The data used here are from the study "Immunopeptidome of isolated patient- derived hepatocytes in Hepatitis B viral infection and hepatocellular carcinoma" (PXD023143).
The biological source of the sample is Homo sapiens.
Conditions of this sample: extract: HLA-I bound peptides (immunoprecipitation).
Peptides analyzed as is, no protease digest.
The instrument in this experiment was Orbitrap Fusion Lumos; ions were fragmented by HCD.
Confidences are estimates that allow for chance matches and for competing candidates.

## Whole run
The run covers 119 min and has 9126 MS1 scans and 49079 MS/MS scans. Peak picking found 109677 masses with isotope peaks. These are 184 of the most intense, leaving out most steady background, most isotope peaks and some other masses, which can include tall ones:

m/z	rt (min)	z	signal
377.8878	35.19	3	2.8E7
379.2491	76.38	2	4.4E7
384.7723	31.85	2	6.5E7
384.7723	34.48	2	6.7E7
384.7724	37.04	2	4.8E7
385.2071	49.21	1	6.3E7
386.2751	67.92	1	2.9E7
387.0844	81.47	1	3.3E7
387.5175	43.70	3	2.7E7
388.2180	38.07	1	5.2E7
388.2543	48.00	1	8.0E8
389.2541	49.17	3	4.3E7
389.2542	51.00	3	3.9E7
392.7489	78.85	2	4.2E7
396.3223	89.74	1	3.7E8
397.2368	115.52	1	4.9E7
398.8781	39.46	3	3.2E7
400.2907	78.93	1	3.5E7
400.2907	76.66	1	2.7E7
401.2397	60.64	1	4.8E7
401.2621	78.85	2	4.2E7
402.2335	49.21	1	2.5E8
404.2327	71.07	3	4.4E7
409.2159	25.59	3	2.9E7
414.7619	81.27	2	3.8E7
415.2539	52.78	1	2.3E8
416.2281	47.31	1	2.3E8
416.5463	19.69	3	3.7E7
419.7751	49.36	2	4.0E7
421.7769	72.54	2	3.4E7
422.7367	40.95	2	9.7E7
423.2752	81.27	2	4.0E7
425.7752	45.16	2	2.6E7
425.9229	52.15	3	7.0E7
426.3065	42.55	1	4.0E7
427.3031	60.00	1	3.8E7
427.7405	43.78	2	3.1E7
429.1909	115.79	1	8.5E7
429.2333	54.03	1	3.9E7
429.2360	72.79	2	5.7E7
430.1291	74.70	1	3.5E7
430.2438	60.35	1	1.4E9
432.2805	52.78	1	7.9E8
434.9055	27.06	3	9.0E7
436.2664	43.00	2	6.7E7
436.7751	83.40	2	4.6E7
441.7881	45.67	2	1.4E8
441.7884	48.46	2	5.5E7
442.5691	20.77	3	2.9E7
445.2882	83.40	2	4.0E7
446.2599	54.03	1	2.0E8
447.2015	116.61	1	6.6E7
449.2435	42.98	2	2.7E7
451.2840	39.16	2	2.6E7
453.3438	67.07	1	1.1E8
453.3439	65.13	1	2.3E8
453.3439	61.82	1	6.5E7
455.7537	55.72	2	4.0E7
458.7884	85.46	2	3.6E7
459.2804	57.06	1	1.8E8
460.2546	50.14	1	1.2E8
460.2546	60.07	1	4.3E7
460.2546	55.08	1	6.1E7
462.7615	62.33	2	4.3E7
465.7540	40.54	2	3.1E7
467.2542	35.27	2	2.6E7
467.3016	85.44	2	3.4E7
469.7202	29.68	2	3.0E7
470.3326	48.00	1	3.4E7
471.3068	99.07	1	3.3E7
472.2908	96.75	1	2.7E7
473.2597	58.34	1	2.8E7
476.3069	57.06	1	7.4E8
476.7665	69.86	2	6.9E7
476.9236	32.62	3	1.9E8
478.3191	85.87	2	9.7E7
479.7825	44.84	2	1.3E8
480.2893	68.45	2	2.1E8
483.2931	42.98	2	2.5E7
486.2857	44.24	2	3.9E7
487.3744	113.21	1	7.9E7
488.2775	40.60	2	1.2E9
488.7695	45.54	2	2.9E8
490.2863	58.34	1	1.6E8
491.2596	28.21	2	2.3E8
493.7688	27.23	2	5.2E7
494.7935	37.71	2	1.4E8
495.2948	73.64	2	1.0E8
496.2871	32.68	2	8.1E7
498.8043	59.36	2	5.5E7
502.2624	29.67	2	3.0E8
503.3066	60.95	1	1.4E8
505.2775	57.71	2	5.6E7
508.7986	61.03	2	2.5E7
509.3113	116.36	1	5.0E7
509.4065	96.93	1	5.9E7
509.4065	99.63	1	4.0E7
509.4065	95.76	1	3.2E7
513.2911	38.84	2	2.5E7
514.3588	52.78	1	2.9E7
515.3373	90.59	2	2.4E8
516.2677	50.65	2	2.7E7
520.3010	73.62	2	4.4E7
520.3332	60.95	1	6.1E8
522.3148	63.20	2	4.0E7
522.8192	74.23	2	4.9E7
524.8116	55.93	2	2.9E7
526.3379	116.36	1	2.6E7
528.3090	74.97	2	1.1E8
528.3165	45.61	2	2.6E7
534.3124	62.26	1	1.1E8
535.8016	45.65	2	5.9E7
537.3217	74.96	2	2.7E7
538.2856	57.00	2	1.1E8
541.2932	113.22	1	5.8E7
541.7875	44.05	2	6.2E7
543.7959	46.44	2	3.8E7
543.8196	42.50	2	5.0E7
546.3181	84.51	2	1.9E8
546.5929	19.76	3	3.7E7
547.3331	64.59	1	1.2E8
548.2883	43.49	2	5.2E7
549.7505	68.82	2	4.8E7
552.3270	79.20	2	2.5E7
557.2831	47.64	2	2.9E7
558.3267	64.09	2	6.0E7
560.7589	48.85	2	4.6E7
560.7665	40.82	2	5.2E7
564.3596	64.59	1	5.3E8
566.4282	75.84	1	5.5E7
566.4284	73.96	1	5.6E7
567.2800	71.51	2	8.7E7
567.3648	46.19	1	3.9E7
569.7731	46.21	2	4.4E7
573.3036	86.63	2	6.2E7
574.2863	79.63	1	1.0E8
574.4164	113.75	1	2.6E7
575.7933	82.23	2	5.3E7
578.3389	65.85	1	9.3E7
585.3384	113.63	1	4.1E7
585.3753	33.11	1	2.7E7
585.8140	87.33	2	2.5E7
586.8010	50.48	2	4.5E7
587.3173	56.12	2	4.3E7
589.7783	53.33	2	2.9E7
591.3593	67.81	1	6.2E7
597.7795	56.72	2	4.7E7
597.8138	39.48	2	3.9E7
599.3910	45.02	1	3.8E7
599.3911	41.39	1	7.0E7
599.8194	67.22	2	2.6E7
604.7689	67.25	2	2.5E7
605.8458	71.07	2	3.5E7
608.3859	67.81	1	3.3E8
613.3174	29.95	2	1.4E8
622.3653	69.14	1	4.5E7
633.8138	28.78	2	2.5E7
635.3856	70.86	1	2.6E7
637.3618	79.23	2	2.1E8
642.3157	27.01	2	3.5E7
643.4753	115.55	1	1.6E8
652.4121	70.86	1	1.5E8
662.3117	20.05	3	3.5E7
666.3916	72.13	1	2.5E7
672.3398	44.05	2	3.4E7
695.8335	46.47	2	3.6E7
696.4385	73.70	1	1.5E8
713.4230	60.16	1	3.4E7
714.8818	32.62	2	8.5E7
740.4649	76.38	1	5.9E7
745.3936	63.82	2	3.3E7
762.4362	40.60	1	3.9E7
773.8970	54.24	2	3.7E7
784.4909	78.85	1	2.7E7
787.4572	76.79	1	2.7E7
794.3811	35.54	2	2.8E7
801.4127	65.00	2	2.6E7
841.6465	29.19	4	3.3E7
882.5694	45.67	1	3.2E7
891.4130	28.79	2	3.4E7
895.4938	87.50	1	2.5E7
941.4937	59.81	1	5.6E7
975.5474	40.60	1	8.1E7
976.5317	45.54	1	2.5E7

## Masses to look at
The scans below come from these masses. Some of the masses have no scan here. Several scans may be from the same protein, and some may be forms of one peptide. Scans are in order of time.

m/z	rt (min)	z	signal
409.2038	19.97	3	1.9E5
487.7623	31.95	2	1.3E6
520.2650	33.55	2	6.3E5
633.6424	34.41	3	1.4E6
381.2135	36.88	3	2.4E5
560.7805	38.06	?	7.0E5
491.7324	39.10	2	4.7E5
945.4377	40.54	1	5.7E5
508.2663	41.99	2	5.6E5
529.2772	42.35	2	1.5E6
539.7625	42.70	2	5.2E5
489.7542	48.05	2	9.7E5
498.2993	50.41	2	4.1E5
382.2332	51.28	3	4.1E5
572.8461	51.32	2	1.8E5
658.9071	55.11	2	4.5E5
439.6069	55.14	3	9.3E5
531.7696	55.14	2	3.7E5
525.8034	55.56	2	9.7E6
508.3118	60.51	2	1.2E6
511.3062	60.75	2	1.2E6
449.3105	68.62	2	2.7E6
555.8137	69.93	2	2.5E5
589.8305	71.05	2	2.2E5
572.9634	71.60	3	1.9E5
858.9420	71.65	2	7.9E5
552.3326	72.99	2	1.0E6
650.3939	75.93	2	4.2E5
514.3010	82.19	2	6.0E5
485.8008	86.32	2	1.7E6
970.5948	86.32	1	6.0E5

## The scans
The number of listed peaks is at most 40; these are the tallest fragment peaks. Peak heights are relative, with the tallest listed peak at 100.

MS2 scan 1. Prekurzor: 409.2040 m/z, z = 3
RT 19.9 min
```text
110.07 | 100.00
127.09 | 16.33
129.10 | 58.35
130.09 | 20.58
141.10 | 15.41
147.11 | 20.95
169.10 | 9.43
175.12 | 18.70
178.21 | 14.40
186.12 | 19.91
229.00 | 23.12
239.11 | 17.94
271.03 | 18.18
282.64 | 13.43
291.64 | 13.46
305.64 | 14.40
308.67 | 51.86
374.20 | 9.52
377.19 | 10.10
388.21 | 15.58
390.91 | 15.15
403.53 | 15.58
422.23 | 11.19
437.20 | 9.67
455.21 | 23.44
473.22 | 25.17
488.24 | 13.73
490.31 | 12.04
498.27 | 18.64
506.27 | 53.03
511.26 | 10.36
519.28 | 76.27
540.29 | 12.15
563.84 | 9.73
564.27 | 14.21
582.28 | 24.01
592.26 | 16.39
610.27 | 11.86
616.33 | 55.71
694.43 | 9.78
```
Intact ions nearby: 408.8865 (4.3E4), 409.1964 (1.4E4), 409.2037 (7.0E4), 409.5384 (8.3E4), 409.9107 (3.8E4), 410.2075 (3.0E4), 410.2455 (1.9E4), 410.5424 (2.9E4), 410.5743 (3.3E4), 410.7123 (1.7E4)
Ion assignments:
ion	m/z
imm(H)	110.07
y1-H2O	129.10
y1-NH3	130.09
y1	147.11
b2	239.11
b5^2	305.64
y6^2	308.67
y4	422.23
b8-H2O^2	437.20
b4-H2O	455.21
b4	473.22
y5	519.28
a5	582.28
b5-H2O	592.26
b5	610.27
y6	616.33
Proposed peptide: HTFSHPPSSTK, confident

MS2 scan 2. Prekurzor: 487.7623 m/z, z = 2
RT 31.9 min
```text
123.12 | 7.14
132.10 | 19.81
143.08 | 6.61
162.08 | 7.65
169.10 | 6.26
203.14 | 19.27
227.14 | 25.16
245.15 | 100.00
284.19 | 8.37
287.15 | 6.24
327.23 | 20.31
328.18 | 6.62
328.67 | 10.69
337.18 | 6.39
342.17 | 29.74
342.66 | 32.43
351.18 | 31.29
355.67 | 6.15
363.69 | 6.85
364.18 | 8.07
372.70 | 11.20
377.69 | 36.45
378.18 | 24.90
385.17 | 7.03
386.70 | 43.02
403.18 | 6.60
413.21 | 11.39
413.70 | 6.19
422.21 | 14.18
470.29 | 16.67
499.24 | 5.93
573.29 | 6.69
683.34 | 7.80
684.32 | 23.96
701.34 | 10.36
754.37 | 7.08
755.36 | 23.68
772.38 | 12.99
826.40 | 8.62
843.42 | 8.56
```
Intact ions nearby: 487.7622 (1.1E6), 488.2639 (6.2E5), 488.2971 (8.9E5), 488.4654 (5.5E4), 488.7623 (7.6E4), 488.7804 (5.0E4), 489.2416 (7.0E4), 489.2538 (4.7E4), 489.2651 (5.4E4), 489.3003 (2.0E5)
Ion assignments:
ion	m/z
y1	132.10
int AA	143.08
y2	203.14
b5^2	287.15
b6-H2O^2	342.17
b6-NH3^2	342.66
b6^2	351.18
b7-H2O^2	377.69
b7-NH3^2	378.18
b3-H2O	385.17
b7^2	386.70
b3	403.18
b8-H2O^2	413.21
b8-NH3^2	413.70
b8^2	422.21
b4-NH3	499.24
b5	573.29
b6-H2O	683.34
b6-NH3	684.32
b6	701.34
b7-H2O	754.37
b7-NH3	755.36
b7	772.38
b8-NH3	826.40
b8	843.42
Proposed peptide: QHHLGQAAL, confident

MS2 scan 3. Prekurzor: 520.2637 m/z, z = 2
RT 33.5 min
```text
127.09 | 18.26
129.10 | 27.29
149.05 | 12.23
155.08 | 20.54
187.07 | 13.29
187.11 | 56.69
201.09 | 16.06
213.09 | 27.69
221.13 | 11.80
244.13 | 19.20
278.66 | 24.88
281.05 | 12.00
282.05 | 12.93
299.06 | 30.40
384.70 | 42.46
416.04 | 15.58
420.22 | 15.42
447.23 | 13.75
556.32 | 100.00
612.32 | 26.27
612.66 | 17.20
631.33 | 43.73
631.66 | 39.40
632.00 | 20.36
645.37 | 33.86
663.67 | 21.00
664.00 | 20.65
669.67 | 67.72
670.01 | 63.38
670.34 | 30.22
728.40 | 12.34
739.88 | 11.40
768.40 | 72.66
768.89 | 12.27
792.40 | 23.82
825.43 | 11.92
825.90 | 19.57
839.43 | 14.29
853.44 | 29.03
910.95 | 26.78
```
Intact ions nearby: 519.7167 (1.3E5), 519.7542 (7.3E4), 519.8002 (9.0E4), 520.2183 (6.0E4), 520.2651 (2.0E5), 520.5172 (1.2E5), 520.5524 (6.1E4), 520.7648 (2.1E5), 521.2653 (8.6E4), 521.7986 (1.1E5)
Ion assignments:
ion	m/z
b2	201.09
a3	244.13
y6^2	278.66
y8^2	384.70
y9^2	420.22
y10-NH3^2	447.23
y6	556.32
y8	768.40
y9	839.43
Proposed peptide: EAAPDPAGVGR, likely

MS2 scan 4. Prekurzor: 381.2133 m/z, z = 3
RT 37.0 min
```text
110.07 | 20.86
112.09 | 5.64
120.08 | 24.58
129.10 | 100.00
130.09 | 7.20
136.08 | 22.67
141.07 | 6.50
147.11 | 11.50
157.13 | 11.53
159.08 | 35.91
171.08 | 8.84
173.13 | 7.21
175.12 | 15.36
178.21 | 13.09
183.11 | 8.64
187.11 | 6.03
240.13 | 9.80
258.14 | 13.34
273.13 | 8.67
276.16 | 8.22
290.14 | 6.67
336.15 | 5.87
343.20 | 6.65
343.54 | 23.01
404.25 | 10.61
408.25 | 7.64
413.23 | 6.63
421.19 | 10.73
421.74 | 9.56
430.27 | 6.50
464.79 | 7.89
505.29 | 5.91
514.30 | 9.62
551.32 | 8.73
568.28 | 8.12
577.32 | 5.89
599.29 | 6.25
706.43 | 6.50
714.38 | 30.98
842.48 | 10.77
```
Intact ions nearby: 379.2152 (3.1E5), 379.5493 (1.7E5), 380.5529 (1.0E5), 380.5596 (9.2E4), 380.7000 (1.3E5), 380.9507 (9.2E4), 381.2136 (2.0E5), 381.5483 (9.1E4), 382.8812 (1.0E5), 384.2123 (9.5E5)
Ion assignments:
ion	m/z
imm(F)	120.08
y1-H2O	129.10
y1-NH3	130.09
imm(Y)	136.08
y1	147.11
a2	159.08
y2-H2O	258.14
y2	276.16
y3	404.25
y6-NH3^2	413.23
y6^2	421.74
y8-NH3^2	505.29
y4	551.32
int YFKE	568.28
y5	714.38
y6	842.48
Proposed peptide: DAIKYFKEK, confident

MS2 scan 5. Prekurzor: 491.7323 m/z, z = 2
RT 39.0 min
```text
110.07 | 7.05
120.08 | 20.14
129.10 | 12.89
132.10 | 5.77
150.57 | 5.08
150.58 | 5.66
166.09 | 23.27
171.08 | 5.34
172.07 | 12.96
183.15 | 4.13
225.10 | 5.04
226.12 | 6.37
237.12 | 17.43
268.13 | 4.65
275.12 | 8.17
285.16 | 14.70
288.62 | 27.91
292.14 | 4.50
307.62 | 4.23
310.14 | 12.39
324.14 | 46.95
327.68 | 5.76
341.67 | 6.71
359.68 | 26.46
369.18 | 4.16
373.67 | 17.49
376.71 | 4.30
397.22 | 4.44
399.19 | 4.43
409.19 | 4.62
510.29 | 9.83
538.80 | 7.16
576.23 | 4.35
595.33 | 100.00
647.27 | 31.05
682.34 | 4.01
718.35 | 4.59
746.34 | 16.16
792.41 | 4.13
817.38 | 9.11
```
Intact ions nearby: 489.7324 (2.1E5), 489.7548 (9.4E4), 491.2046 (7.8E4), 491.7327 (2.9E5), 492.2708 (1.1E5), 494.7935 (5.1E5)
Ion assignments:
ion	m/z
imm(H)	110.07
imm(F)	120.08
y1	166.09
y2	237.12
b2	275.12
b5^2	288.62
int HGP	292.14
b6^2	324.14
b7^2	373.67
b8^2	409.19
b5	576.23
b6	647.27
b7-CH4SO	682.34
a7	718.35
b7	746.34
b8	817.38
Proposed peptide: HHGPM[Oxidation]AVAF, confident

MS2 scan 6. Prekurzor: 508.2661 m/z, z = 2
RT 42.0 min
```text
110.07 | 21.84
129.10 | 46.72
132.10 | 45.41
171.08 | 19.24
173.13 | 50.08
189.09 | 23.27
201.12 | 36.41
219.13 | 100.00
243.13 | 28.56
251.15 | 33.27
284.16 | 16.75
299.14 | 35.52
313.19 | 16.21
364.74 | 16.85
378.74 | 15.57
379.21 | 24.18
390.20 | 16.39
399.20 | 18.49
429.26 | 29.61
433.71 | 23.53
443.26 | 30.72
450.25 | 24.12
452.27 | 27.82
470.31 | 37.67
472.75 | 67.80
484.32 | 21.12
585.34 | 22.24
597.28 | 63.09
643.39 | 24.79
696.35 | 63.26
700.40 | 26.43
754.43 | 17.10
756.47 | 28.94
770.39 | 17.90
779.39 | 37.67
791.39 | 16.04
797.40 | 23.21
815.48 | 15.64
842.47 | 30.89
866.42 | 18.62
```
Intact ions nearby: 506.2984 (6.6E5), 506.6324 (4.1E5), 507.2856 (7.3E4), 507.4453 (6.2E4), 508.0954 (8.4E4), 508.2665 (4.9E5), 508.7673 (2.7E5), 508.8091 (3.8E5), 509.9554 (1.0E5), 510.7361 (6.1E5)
Ion assignments:
ion	m/z
imm(H)	110.07
y1	132.10
int TS-H2O	171.08
int TS	189.09
y2-H2O	201.12
y2	219.13
b2	251.15
b5^2	299.14
b3	379.21
b7-H2O^2	390.20
b7^2	399.20
b8-H2O^2	433.71
b4	450.25
b5	597.28
b6	696.35
b7-H2O	779.39
b7	797.40
b8-H2O	866.42
Proposed peptide: IHQAM[Oxidation]VTSL, confident

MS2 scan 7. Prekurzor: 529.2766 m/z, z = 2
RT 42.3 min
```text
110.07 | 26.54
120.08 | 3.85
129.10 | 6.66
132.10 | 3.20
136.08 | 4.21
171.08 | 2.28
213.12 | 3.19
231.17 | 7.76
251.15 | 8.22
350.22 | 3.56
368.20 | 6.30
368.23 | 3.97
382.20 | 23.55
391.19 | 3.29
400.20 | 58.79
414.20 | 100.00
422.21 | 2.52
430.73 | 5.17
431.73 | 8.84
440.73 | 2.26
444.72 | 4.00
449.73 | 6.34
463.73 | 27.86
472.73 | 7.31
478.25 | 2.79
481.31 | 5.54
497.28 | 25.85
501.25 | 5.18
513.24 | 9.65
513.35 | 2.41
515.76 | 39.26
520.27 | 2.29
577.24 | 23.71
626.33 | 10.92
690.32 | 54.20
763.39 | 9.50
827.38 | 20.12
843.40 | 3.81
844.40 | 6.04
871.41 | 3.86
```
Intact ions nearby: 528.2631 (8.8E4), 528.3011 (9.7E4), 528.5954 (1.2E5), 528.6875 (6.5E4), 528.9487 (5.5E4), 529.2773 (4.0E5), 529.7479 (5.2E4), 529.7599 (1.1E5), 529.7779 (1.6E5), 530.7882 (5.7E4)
Ion assignments:
ion	m/z
imm(H)	110.07
y1	132.10
y2	231.17
int LH	251.15
y3-H2O	350.22
y3	368.23
b7^2	414.20
b8^2	463.73
y4	481.31
precursor-CH4SO^2	497.28
b5-CH4SO	513.24
precursor-H2O^2	520.27
b5	577.24
b6-CH4SO	626.33
b6	690.32
b7-CH4SO	763.39
b7	827.38
Proposed peptide: ARM[Oxidation]SDLHVL, confident

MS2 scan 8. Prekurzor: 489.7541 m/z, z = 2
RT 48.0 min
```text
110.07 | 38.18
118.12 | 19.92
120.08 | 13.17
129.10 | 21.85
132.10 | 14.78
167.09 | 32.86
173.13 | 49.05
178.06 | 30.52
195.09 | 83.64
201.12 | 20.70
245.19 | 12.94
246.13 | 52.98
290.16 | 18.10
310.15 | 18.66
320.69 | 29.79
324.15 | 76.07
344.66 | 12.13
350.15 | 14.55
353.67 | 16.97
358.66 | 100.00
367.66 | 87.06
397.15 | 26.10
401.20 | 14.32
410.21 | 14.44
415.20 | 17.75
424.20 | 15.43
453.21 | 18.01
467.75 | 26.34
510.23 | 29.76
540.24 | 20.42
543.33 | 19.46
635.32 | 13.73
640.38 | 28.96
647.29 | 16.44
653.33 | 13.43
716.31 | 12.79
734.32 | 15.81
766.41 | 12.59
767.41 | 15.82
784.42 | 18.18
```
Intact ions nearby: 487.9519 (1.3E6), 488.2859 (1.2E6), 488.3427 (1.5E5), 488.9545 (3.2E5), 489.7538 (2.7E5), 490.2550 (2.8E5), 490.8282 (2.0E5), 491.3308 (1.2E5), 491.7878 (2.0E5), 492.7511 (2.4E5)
Ion assignments:
ion	m/z
imm(H)	110.07
y1	132.10
a2	167.09
int SL-CO	173.13
b2	195.09
int SL	201.12
y2	245.19
b6^2	324.15
b7-H2O^2	358.66
b7^2	367.66
b4	397.15
b8-H2O^2	415.20
b8^2	424.20
int HSDI	453.21
b5	510.23
b6	647.29
b7-H2O	716.31
b7	734.32
y7-H2O	766.41
y7	784.42
Proposed peptide: GHSDIHSLL, confident

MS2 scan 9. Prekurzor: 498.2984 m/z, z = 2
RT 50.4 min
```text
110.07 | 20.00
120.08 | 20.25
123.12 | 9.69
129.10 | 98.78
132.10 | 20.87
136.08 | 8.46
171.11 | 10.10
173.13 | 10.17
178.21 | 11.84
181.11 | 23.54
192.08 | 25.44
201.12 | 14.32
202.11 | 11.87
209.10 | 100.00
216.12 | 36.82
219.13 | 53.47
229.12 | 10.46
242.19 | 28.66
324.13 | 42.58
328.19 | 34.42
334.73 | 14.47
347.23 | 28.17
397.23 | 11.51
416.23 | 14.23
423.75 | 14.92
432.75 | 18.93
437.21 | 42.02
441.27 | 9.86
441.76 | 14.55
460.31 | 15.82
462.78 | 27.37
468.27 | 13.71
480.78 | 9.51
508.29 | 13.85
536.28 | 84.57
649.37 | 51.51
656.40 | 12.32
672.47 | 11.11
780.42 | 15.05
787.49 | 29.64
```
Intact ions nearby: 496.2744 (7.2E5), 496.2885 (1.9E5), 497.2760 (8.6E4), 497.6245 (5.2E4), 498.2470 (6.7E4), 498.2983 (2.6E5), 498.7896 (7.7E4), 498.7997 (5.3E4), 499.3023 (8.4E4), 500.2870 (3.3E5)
Ion assignments:
ion	m/z
imm(H)	110.07
y1	132.10
a2	181.11
y2-H2O	201.12
b2	209.10
y2	219.13
int DL	229.12
int IK	242.19
b3	324.13
int DLV	328.19
y3	347.23
b8-H2O^2	423.75
b8^2	432.75
b4	437.21
int DLVI	441.27
y4	460.31
y8^2	462.78
a5	508.29
b5	536.28
b6	649.37
y6	672.47
y7	787.49
Proposed peptide: AHDLVIKSL, confident

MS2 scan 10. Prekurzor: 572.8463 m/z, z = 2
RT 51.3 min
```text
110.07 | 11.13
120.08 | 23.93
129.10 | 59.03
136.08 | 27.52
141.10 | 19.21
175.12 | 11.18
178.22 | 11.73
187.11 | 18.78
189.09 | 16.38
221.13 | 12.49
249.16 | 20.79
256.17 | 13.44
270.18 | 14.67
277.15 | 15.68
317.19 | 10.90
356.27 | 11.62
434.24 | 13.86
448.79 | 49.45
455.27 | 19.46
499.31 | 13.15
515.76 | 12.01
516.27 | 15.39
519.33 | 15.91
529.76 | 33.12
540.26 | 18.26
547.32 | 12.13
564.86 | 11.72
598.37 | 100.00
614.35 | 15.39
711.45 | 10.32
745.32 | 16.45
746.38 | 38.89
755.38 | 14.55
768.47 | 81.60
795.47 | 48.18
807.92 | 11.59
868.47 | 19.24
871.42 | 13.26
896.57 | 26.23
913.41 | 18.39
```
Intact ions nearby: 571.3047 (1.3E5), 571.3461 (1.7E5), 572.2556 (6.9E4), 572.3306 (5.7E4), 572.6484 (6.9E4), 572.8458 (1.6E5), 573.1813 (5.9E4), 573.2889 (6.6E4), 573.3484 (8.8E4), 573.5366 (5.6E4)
Ion assignments:
ion	m/z
imm(F)	120.08
y1	175.12
a2	221.13
b4	434.24
y8^2	448.79
y9^2	499.31
a5	519.33
b5	547.32
y5	598.37
y6	711.45
y7	768.47
y8	896.57
Proposed peptide: FTKGIPNVLR, confident

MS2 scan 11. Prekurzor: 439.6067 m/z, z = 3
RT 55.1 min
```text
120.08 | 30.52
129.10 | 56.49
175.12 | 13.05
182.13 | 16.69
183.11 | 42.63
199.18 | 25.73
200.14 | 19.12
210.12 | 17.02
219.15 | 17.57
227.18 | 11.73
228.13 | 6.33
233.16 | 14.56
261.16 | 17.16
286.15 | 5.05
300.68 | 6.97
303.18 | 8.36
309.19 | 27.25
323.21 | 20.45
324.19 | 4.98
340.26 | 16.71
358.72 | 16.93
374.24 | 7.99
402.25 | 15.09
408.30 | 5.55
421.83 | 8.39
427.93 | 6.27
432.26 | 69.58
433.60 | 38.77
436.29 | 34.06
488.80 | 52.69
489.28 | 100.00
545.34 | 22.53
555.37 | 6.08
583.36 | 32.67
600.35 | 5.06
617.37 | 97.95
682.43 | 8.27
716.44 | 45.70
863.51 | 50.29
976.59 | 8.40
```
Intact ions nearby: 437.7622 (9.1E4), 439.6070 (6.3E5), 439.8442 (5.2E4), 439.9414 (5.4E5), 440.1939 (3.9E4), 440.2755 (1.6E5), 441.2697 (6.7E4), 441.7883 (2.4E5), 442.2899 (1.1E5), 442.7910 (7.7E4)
Ion assignments:
ion	m/z
imm(F)	120.08
y1	175.12
int II-CO	199.18
a2	200.14
b2-H2O	210.12
int II	227.18
b2	228.13
int IF-CO	233.16
int IF	261.16
y2-NH3	286.15
y5-NH3^2	300.68
y2	303.18
y5^2	309.19
b3-H2O	323.21
b3-NH3	324.19
y6^2	358.72
int IIF	374.24
y3	402.25
y7^2	432.26
precursor-H2O^3	433.60
b4-H2O	436.29
y8^2	488.80
y4	489.28
y9^2	545.34
b5-H2O	583.36
y5-NH3	600.35
y5	617.37
b6-H2O	682.43
y6	716.44
y7	863.51
y8	976.59
Proposed peptide: QVIIFVKSVQR, confident

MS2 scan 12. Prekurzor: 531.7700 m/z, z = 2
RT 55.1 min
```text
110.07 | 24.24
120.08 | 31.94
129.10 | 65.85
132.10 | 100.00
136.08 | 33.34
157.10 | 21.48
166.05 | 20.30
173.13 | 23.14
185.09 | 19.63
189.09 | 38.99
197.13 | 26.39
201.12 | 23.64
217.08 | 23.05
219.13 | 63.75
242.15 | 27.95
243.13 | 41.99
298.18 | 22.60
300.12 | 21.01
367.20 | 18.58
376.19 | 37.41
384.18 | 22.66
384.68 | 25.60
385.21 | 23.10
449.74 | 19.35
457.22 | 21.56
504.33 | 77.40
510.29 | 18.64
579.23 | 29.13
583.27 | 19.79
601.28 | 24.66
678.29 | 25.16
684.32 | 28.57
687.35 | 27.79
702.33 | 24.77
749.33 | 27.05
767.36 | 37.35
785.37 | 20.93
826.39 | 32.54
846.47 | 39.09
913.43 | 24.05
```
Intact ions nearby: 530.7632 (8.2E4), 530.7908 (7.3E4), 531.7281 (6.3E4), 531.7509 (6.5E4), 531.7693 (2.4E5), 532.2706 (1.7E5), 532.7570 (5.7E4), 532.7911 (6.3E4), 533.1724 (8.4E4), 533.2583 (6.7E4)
Ion assignments:
ion	m/z
y1	132.10
a2	157.10
b2	185.09
y2-H2O	242.15
y2-NH3	243.13
b3	298.18
b4-H2O	367.20
b4	385.21
b6-H2O	583.27
b6	601.28
b7-H2O	684.32
b7	702.33
b8-H2O	785.37
b9-H2O	913.43
Proposed peptide: SPLSSETTQL, confident

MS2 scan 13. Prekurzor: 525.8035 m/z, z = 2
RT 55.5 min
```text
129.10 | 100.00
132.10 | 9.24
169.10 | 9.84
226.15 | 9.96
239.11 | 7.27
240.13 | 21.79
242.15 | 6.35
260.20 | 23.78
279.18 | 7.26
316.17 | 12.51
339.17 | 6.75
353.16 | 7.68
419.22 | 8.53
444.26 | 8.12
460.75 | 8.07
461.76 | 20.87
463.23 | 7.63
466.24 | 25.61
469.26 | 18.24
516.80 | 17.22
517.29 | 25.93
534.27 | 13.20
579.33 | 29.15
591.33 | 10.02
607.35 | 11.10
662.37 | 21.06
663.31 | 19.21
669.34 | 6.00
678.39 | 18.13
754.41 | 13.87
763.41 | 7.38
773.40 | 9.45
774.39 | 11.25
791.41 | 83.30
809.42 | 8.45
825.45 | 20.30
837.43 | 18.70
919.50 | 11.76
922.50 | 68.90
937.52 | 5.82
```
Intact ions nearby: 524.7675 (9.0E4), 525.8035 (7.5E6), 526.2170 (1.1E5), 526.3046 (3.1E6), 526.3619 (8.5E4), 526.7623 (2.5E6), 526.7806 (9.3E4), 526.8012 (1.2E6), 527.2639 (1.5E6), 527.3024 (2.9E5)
Ion assignments:
ion	m/z
y1	132.10
int PA	169.10
b2	226.15
y2	260.20
b3-H2O	279.18
int PAF	316.17
b4	444.26
y8^2	461.76
int PAFF	463.23
precursor-H2O^2	516.80
precursor-NH3^2	517.29
int PAFFA	534.27
b5	591.33
y5	607.35
b6	662.37
int PAFFAE	663.31
y6	754.41
a7	763.41
b7-H2O	773.40
b7-NH3	774.39
b7	791.41
y7	825.45
b8	919.50
y8	922.50
Proposed peptide: KPAFFAEKL, confident

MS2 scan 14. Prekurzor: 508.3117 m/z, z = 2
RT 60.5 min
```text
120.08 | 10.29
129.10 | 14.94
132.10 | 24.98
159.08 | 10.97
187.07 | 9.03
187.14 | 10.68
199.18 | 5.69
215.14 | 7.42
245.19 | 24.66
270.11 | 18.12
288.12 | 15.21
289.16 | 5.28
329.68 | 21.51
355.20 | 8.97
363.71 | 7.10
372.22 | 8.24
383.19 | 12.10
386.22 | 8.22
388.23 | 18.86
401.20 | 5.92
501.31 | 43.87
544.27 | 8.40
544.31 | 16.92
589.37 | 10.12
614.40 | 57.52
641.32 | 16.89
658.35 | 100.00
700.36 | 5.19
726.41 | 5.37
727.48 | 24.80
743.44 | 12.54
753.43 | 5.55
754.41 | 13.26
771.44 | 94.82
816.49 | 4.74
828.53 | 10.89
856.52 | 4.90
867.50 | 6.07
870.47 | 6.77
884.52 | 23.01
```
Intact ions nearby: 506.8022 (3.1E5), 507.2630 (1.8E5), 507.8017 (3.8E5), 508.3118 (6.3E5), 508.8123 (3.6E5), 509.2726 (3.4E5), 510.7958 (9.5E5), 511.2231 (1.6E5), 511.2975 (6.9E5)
Ion assignments:
ion	m/z
y1	132.10
y2	245.19
b6^2	329.68
b7^2	386.22
b5	544.31
b6-NH3	641.32
b6	658.35
a7	743.44
b7-H2O	753.43
b7-NH3	754.41
b7	771.44
a8	856.52
b8-NH3	867.50
b8	884.52
Proposed peptide: KVSTQNLLL, probable

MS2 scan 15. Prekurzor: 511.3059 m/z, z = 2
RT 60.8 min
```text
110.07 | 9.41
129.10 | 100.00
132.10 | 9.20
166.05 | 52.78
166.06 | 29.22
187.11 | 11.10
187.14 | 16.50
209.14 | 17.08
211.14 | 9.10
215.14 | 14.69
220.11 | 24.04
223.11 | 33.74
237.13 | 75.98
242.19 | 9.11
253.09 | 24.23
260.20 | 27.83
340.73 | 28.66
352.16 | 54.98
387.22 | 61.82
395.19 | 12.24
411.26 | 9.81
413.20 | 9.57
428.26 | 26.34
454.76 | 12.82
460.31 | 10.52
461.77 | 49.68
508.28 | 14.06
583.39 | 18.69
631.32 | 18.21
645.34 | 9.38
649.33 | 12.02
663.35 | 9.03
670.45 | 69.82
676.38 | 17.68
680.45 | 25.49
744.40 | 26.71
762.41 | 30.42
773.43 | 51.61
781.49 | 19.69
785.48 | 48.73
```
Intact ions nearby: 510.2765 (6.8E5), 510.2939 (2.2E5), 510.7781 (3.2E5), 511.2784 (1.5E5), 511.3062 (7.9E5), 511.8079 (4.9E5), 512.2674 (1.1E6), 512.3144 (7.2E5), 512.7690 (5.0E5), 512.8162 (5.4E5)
Ion assignments:
ion	m/z
imm(H)	110.07
y1	132.10
a2	209.14
int PL	211.14
b2	237.13
y2-H2O	242.19
int HD	253.09
y2	260.20
b3	352.16
int PLSL	411.26
int DPLS	413.20
y4	460.31
y8^2	461.77
b6-H2O	631.32
b6	649.33
y6	670.45
b7-H2O	744.40
b7	762.41
y7	785.48
Proposed peptide: VHDPLSLKL, confident

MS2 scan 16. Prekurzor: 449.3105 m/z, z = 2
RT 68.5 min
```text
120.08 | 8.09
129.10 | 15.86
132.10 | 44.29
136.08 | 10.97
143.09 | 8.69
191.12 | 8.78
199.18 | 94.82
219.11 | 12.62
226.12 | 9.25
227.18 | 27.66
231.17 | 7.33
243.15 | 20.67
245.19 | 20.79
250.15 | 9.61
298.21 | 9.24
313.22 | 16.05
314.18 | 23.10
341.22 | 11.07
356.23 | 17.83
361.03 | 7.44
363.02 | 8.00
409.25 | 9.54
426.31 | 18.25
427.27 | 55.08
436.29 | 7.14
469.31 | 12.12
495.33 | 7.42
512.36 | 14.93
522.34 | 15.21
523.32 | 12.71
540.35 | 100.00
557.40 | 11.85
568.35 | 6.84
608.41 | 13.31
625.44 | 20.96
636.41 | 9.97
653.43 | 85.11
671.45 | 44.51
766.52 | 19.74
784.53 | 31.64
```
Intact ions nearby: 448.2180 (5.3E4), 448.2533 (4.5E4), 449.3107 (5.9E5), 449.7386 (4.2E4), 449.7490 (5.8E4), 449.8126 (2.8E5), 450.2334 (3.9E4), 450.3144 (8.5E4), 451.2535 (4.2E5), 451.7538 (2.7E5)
Ion assignments:
ion	m/z
y1	132.10
a2	199.18
b2	227.18
int NK	243.15
y2	245.19
int ALL	298.21
a3	313.22
int NKA	314.18
b3	341.22
int LNK	356.23
int KALL	426.31
int LNKA	427.27
b4	469.31
a5	512.36
b5-H2O	522.34
b5-NH3	523.32
b5	540.35
y5	557.40
a6	625.44
b6-NH3	636.41
b6	653.43
y6	671.45
b7	766.52
y7	784.53
Proposed peptide: ILNKALLL, confident

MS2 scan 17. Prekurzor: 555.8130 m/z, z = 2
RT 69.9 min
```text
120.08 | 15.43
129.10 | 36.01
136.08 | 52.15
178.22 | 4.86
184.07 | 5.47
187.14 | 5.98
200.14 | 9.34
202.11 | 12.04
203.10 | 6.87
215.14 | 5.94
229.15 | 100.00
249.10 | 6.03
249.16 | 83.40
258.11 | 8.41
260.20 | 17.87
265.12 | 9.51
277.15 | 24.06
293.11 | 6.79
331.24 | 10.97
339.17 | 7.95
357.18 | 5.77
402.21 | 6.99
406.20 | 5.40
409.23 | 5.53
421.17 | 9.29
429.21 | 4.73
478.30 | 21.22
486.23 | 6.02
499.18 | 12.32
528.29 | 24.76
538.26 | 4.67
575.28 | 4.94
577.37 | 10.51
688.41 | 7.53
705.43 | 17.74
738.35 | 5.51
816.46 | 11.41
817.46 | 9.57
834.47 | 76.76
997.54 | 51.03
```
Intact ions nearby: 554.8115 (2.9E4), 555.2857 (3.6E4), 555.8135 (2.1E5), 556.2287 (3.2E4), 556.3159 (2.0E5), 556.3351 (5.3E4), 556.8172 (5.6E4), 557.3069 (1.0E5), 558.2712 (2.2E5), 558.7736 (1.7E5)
Ion assignments:
ion	m/z
imm(F)	120.08
imm(Y)	136.08
int AK	200.14
a2	249.16
int EQ	258.11
y2	260.20
int YE-CO	265.12
b2	277.15
int YE	293.11
y3	331.24
int EQV-H2O	339.17
int EQV	357.18
b3	406.20
int YEQ	421.17
y4	478.30
y5	577.37
y6-NH3	688.41
y6	705.43
y7-H2O	816.46
y7	834.47
y8	997.54
Proposed peptide: IYEQVFAKL, confident

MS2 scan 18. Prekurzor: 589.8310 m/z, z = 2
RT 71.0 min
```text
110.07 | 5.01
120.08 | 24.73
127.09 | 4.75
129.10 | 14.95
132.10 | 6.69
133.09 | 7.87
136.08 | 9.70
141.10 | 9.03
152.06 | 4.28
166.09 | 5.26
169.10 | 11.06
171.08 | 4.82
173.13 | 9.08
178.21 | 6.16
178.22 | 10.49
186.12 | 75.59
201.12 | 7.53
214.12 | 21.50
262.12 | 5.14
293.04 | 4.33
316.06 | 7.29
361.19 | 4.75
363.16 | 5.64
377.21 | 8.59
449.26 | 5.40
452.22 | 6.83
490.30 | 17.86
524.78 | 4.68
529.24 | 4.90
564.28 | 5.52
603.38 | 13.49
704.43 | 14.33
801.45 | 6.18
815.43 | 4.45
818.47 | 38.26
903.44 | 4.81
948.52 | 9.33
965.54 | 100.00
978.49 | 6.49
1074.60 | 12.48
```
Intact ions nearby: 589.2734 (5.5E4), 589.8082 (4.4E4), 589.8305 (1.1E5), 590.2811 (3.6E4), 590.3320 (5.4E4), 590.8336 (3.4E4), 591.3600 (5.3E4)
Ion assignments:
ion	m/z
imm(F)	120.08
a2	186.12
b2	214.12
int FN	262.12
b3	361.19
int FNT	363.16
y3	377.21
y4	490.30
y5	603.38
y6	704.43
y7-NH3	801.45
y7	818.47
y8-NH3	948.52
y8	965.54
Proposed peptide: NVFNTILTTR, confident

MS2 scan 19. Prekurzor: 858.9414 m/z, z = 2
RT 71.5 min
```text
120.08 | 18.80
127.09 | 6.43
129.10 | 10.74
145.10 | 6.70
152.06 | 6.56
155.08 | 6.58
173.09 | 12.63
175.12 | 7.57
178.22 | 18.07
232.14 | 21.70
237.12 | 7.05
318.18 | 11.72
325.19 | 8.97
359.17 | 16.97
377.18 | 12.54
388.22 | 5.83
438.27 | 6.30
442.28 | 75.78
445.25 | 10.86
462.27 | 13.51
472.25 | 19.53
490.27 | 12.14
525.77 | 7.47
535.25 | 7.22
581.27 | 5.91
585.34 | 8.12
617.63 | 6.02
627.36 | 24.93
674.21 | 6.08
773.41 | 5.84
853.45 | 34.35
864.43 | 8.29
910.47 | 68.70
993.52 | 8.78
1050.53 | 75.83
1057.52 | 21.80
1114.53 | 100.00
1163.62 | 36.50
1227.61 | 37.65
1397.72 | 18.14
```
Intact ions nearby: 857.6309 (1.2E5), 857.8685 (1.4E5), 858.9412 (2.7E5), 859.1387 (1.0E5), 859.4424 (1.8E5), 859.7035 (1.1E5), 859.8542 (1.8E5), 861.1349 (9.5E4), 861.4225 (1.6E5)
Ion assignments:
ion	m/z
imm(F)	120.08
a2	145.10
b2-H2O	155.08
b2	173.09
y1	175.12
y2	232.14
int FGL	318.18
b4-H2O	359.17
b4	377.18
y4	442.28
a5	462.27
b5-H2O	472.25
b5	490.27
b6-H2O	585.34
y6	627.36
y8	853.45
b9	864.43
y9	910.47
y10-CH4SO	993.52
y11-CH4SO	1050.53
y10	1057.52
y11	1114.53
y12-CH4SO	1163.62
y12	1227.61
y14	1397.72
Proposed peptide: TAFGLLGM[Oxidation]GPEGQPLGR, confident

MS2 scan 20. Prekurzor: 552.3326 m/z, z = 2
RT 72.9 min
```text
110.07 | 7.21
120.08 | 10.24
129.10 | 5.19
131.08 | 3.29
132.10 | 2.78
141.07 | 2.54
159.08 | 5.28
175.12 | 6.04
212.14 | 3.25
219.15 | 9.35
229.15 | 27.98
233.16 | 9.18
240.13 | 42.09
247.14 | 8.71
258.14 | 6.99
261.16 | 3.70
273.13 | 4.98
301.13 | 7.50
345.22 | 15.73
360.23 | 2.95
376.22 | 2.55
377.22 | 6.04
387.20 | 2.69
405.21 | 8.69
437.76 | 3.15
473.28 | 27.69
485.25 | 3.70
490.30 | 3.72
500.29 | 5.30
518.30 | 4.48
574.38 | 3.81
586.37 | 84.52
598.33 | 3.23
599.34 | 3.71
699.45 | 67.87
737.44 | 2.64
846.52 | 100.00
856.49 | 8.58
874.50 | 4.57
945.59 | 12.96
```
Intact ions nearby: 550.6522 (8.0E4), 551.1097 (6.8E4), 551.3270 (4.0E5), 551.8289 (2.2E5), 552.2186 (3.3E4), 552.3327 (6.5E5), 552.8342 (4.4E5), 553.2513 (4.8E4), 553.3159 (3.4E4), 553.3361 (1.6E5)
Ion assignments:
ion	m/z
imm(F)	120.08
a2	131.08
b2-H2O	141.07
b2	159.08
y1	175.12
int VF-CO	219.15
int FI-CO	233.16
b3-H2O	240.13
int VF	247.14
b3	258.14
int FI	261.16
y3	345.22
int VFI	360.23
a4	377.22
b4-H2O	387.20
b4	405.21
y4	473.28
a5	490.30
b5-H2O	500.29
b5	518.30
y5	586.37
y6	699.45
y7	846.52
y8	945.59
Proposed peptide: GTVFIIQGLR, confident

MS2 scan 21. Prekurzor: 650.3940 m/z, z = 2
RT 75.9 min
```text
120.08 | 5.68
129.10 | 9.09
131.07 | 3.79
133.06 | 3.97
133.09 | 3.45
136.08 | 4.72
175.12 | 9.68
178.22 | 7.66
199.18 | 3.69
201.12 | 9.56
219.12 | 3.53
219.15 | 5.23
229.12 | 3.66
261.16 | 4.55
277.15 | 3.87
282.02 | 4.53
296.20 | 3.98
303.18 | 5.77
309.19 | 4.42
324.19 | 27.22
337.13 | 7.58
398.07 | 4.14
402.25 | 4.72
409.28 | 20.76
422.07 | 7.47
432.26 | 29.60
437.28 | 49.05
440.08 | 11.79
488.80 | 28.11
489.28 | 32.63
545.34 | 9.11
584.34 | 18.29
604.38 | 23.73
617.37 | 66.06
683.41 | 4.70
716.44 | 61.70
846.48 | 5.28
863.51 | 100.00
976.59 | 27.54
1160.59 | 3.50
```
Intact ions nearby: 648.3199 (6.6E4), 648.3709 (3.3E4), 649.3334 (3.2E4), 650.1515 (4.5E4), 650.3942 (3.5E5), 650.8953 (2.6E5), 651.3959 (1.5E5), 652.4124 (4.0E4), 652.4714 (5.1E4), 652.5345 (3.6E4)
Compared with scan 11, this peptide measures about 17.02 Da lighter. The peaks in common include scan 11's y5, y5^2, y6, y7, y7^2, y8, y8^2 and y9^2.
Ion assignments:
ion	m/z
imm(F)	120.08
y1	175.12
int IF	261.16
a3	296.20
y2	303.18
y5^2	309.19
b3	324.19
y3	402.25
a4	409.28
y7^2	432.26
b4	437.28
y8^2	488.80
y4	489.28
y9^2	545.34
b5	584.34
y5	617.37
b6	683.41
y6	716.44
y7-NH3	846.48
y7	863.51
y8	976.59
Proposed peptide: [Gln->pyro-Glu]-QVIIFVKSVQR, confident

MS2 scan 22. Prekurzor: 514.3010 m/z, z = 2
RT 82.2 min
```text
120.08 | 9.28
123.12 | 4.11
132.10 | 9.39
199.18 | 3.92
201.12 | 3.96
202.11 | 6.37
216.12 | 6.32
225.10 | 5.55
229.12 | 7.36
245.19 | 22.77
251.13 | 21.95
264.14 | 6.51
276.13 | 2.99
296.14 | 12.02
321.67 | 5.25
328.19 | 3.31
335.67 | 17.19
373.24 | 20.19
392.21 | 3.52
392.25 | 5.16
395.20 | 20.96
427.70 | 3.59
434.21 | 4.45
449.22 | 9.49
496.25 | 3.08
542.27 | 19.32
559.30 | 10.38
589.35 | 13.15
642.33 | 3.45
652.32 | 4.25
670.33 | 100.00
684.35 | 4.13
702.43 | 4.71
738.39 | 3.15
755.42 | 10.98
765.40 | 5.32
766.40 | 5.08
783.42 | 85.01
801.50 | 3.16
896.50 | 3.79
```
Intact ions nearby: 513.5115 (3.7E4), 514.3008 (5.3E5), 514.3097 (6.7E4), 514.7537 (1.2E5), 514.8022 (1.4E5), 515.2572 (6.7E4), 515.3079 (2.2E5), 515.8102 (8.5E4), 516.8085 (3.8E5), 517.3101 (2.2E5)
Ion assignments:
ion	m/z
imm(F)	120.08
y1	132.10
b2	225.10
y2	245.19
int FQ	276.13
b3	296.14
b6^2	335.67
b7^2	392.21
b4	395.20
b5	542.27
a6	642.33
b6-H2O	652.32
b6	670.33
a7	755.42
b7-H2O	765.40
b7	783.42
b8	896.50
Proposed peptide: SHAVFQIIL, confident

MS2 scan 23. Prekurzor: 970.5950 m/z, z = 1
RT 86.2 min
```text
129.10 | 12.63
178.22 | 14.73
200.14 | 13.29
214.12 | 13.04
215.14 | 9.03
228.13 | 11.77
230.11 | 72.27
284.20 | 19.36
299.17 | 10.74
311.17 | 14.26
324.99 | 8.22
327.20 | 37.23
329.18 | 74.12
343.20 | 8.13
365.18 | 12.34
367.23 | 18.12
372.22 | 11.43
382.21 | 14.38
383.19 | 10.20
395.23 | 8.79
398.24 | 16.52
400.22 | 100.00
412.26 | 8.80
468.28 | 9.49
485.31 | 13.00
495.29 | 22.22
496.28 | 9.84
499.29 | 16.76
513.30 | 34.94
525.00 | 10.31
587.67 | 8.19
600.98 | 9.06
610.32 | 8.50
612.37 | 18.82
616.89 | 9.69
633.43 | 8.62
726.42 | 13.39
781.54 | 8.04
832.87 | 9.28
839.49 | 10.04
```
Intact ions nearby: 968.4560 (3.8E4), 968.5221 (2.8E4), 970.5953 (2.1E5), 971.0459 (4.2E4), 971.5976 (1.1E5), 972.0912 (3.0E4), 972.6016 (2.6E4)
Ion assignments:
ion	m/z
int QV-CO	200.14
int VN	214.12
int QV	228.13
b2	230.11
int VAI	284.20
int QVA	299.17
int IVN	327.20
b3	329.18
a4	372.22
b4-H2O	382.21
b4-NH3	383.19
int AIVN	398.24
b4	400.22
int QVAI	412.26
a5	485.31
b5-H2O	495.29
b5-NH3	496.28
b5	513.30
b6	612.37
b7	726.42
b8	839.49
Proposed peptide: TQVAIVNIL, confident

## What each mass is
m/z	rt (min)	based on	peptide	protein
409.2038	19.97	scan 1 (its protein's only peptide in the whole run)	HTFSHPPSSTK	TBC1D4 (rests on one peptide)
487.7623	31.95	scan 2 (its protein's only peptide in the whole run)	QHHLGQAAL	MEF2A (rests on one peptide)
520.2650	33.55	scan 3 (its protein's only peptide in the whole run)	EAAPDPAGVGR (uncertain)	SH2B1, if the peptide is right (rests on one peptide)
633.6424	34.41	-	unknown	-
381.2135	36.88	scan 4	DAIKYFKEK	APOL1
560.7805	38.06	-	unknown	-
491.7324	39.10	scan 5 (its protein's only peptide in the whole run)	HHGPM[Oxidation]AVAF	CTSC (rests on one peptide)
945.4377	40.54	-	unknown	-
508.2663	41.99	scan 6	IHQAM[Oxidation]VTSL	KIF2A
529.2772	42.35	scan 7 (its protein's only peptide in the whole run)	ARM[Oxidation]SDLHVL	HABP2 (rests on one peptide)
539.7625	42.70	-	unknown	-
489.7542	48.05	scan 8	GHSDIHSLL	TCF12
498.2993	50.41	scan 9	AHDLVIKSL	APOL1
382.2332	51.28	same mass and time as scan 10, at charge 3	FTKGIPNVLR	UQCRQ
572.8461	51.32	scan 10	FTKGIPNVLR	UQCRQ
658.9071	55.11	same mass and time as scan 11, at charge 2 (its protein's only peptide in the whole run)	QVIIFVKSVQR	DDX39A (rests on one peptide)
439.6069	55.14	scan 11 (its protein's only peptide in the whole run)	QVIIFVKSVQR	DDX39A (rests on one peptide)
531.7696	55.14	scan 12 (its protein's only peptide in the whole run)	SPLSSETTQL	MRPS17 (rests on one peptide)
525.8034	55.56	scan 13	KPAFFAEKL	ANXA1
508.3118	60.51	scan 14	KVSTQNLLL	APOL1
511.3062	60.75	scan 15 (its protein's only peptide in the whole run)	VHDPLSLKL	ACMSD (rests on one peptide)
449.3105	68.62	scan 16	ILNKALLL	HLA-DQA2
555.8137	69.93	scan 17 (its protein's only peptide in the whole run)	IYEQVFAKL	NRDE2 (rests on one peptide)
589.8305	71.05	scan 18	NVFNTILTTR	ANXA1
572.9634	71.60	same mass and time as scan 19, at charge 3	TAFGLLGM[Oxidation]GPEGQPLGR	MVP
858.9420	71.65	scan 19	TAFGLLGM[Oxidation]GPEGQPLGR	MVP
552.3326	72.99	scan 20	GTVFIIQGLR	HLA-DQA2
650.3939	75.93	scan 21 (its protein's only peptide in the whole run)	[Gln->pyro-Glu]-QVIIFVKSVQR	DDX39A (rests on one peptide)
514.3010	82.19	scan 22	SHAVFQIIL	KIF2A (or a close relative)
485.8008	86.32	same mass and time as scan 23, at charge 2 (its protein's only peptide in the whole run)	TQVAIVNIL	SLC35F5 (rests on one peptide)
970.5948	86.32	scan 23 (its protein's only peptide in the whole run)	TQVAIVNIL	SLC35F5 (rests on one peptide)

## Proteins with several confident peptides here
- Scans 4, 9 and 14: 3 peptides of Apolipoprotein L1 (APOL1, O14791). These scans cover residues 70-86 and 240-248 of its 398 residues.
- Scans 6 and 22: 2 peptides of Kinesin-like protein KIF2A (KIF2A, O00139). These scans cover residues 24-32 and 435-443 of its 706 residues. 1 of the peptides could also come from a close relative.
- Scans 13 and 18: 2 peptides of Annexin A1 (ANXA1, P04083). These scans cover residues 219-228 and 274-282 of its 346 residues.
- Scans 16 and 20: 2 peptides of HLA class II histocompatibility antigen, DQ alpha 2 chain (HLA-DQA2, P01906). These scans cover residues 2-9 and 235-244 of its 255 residues.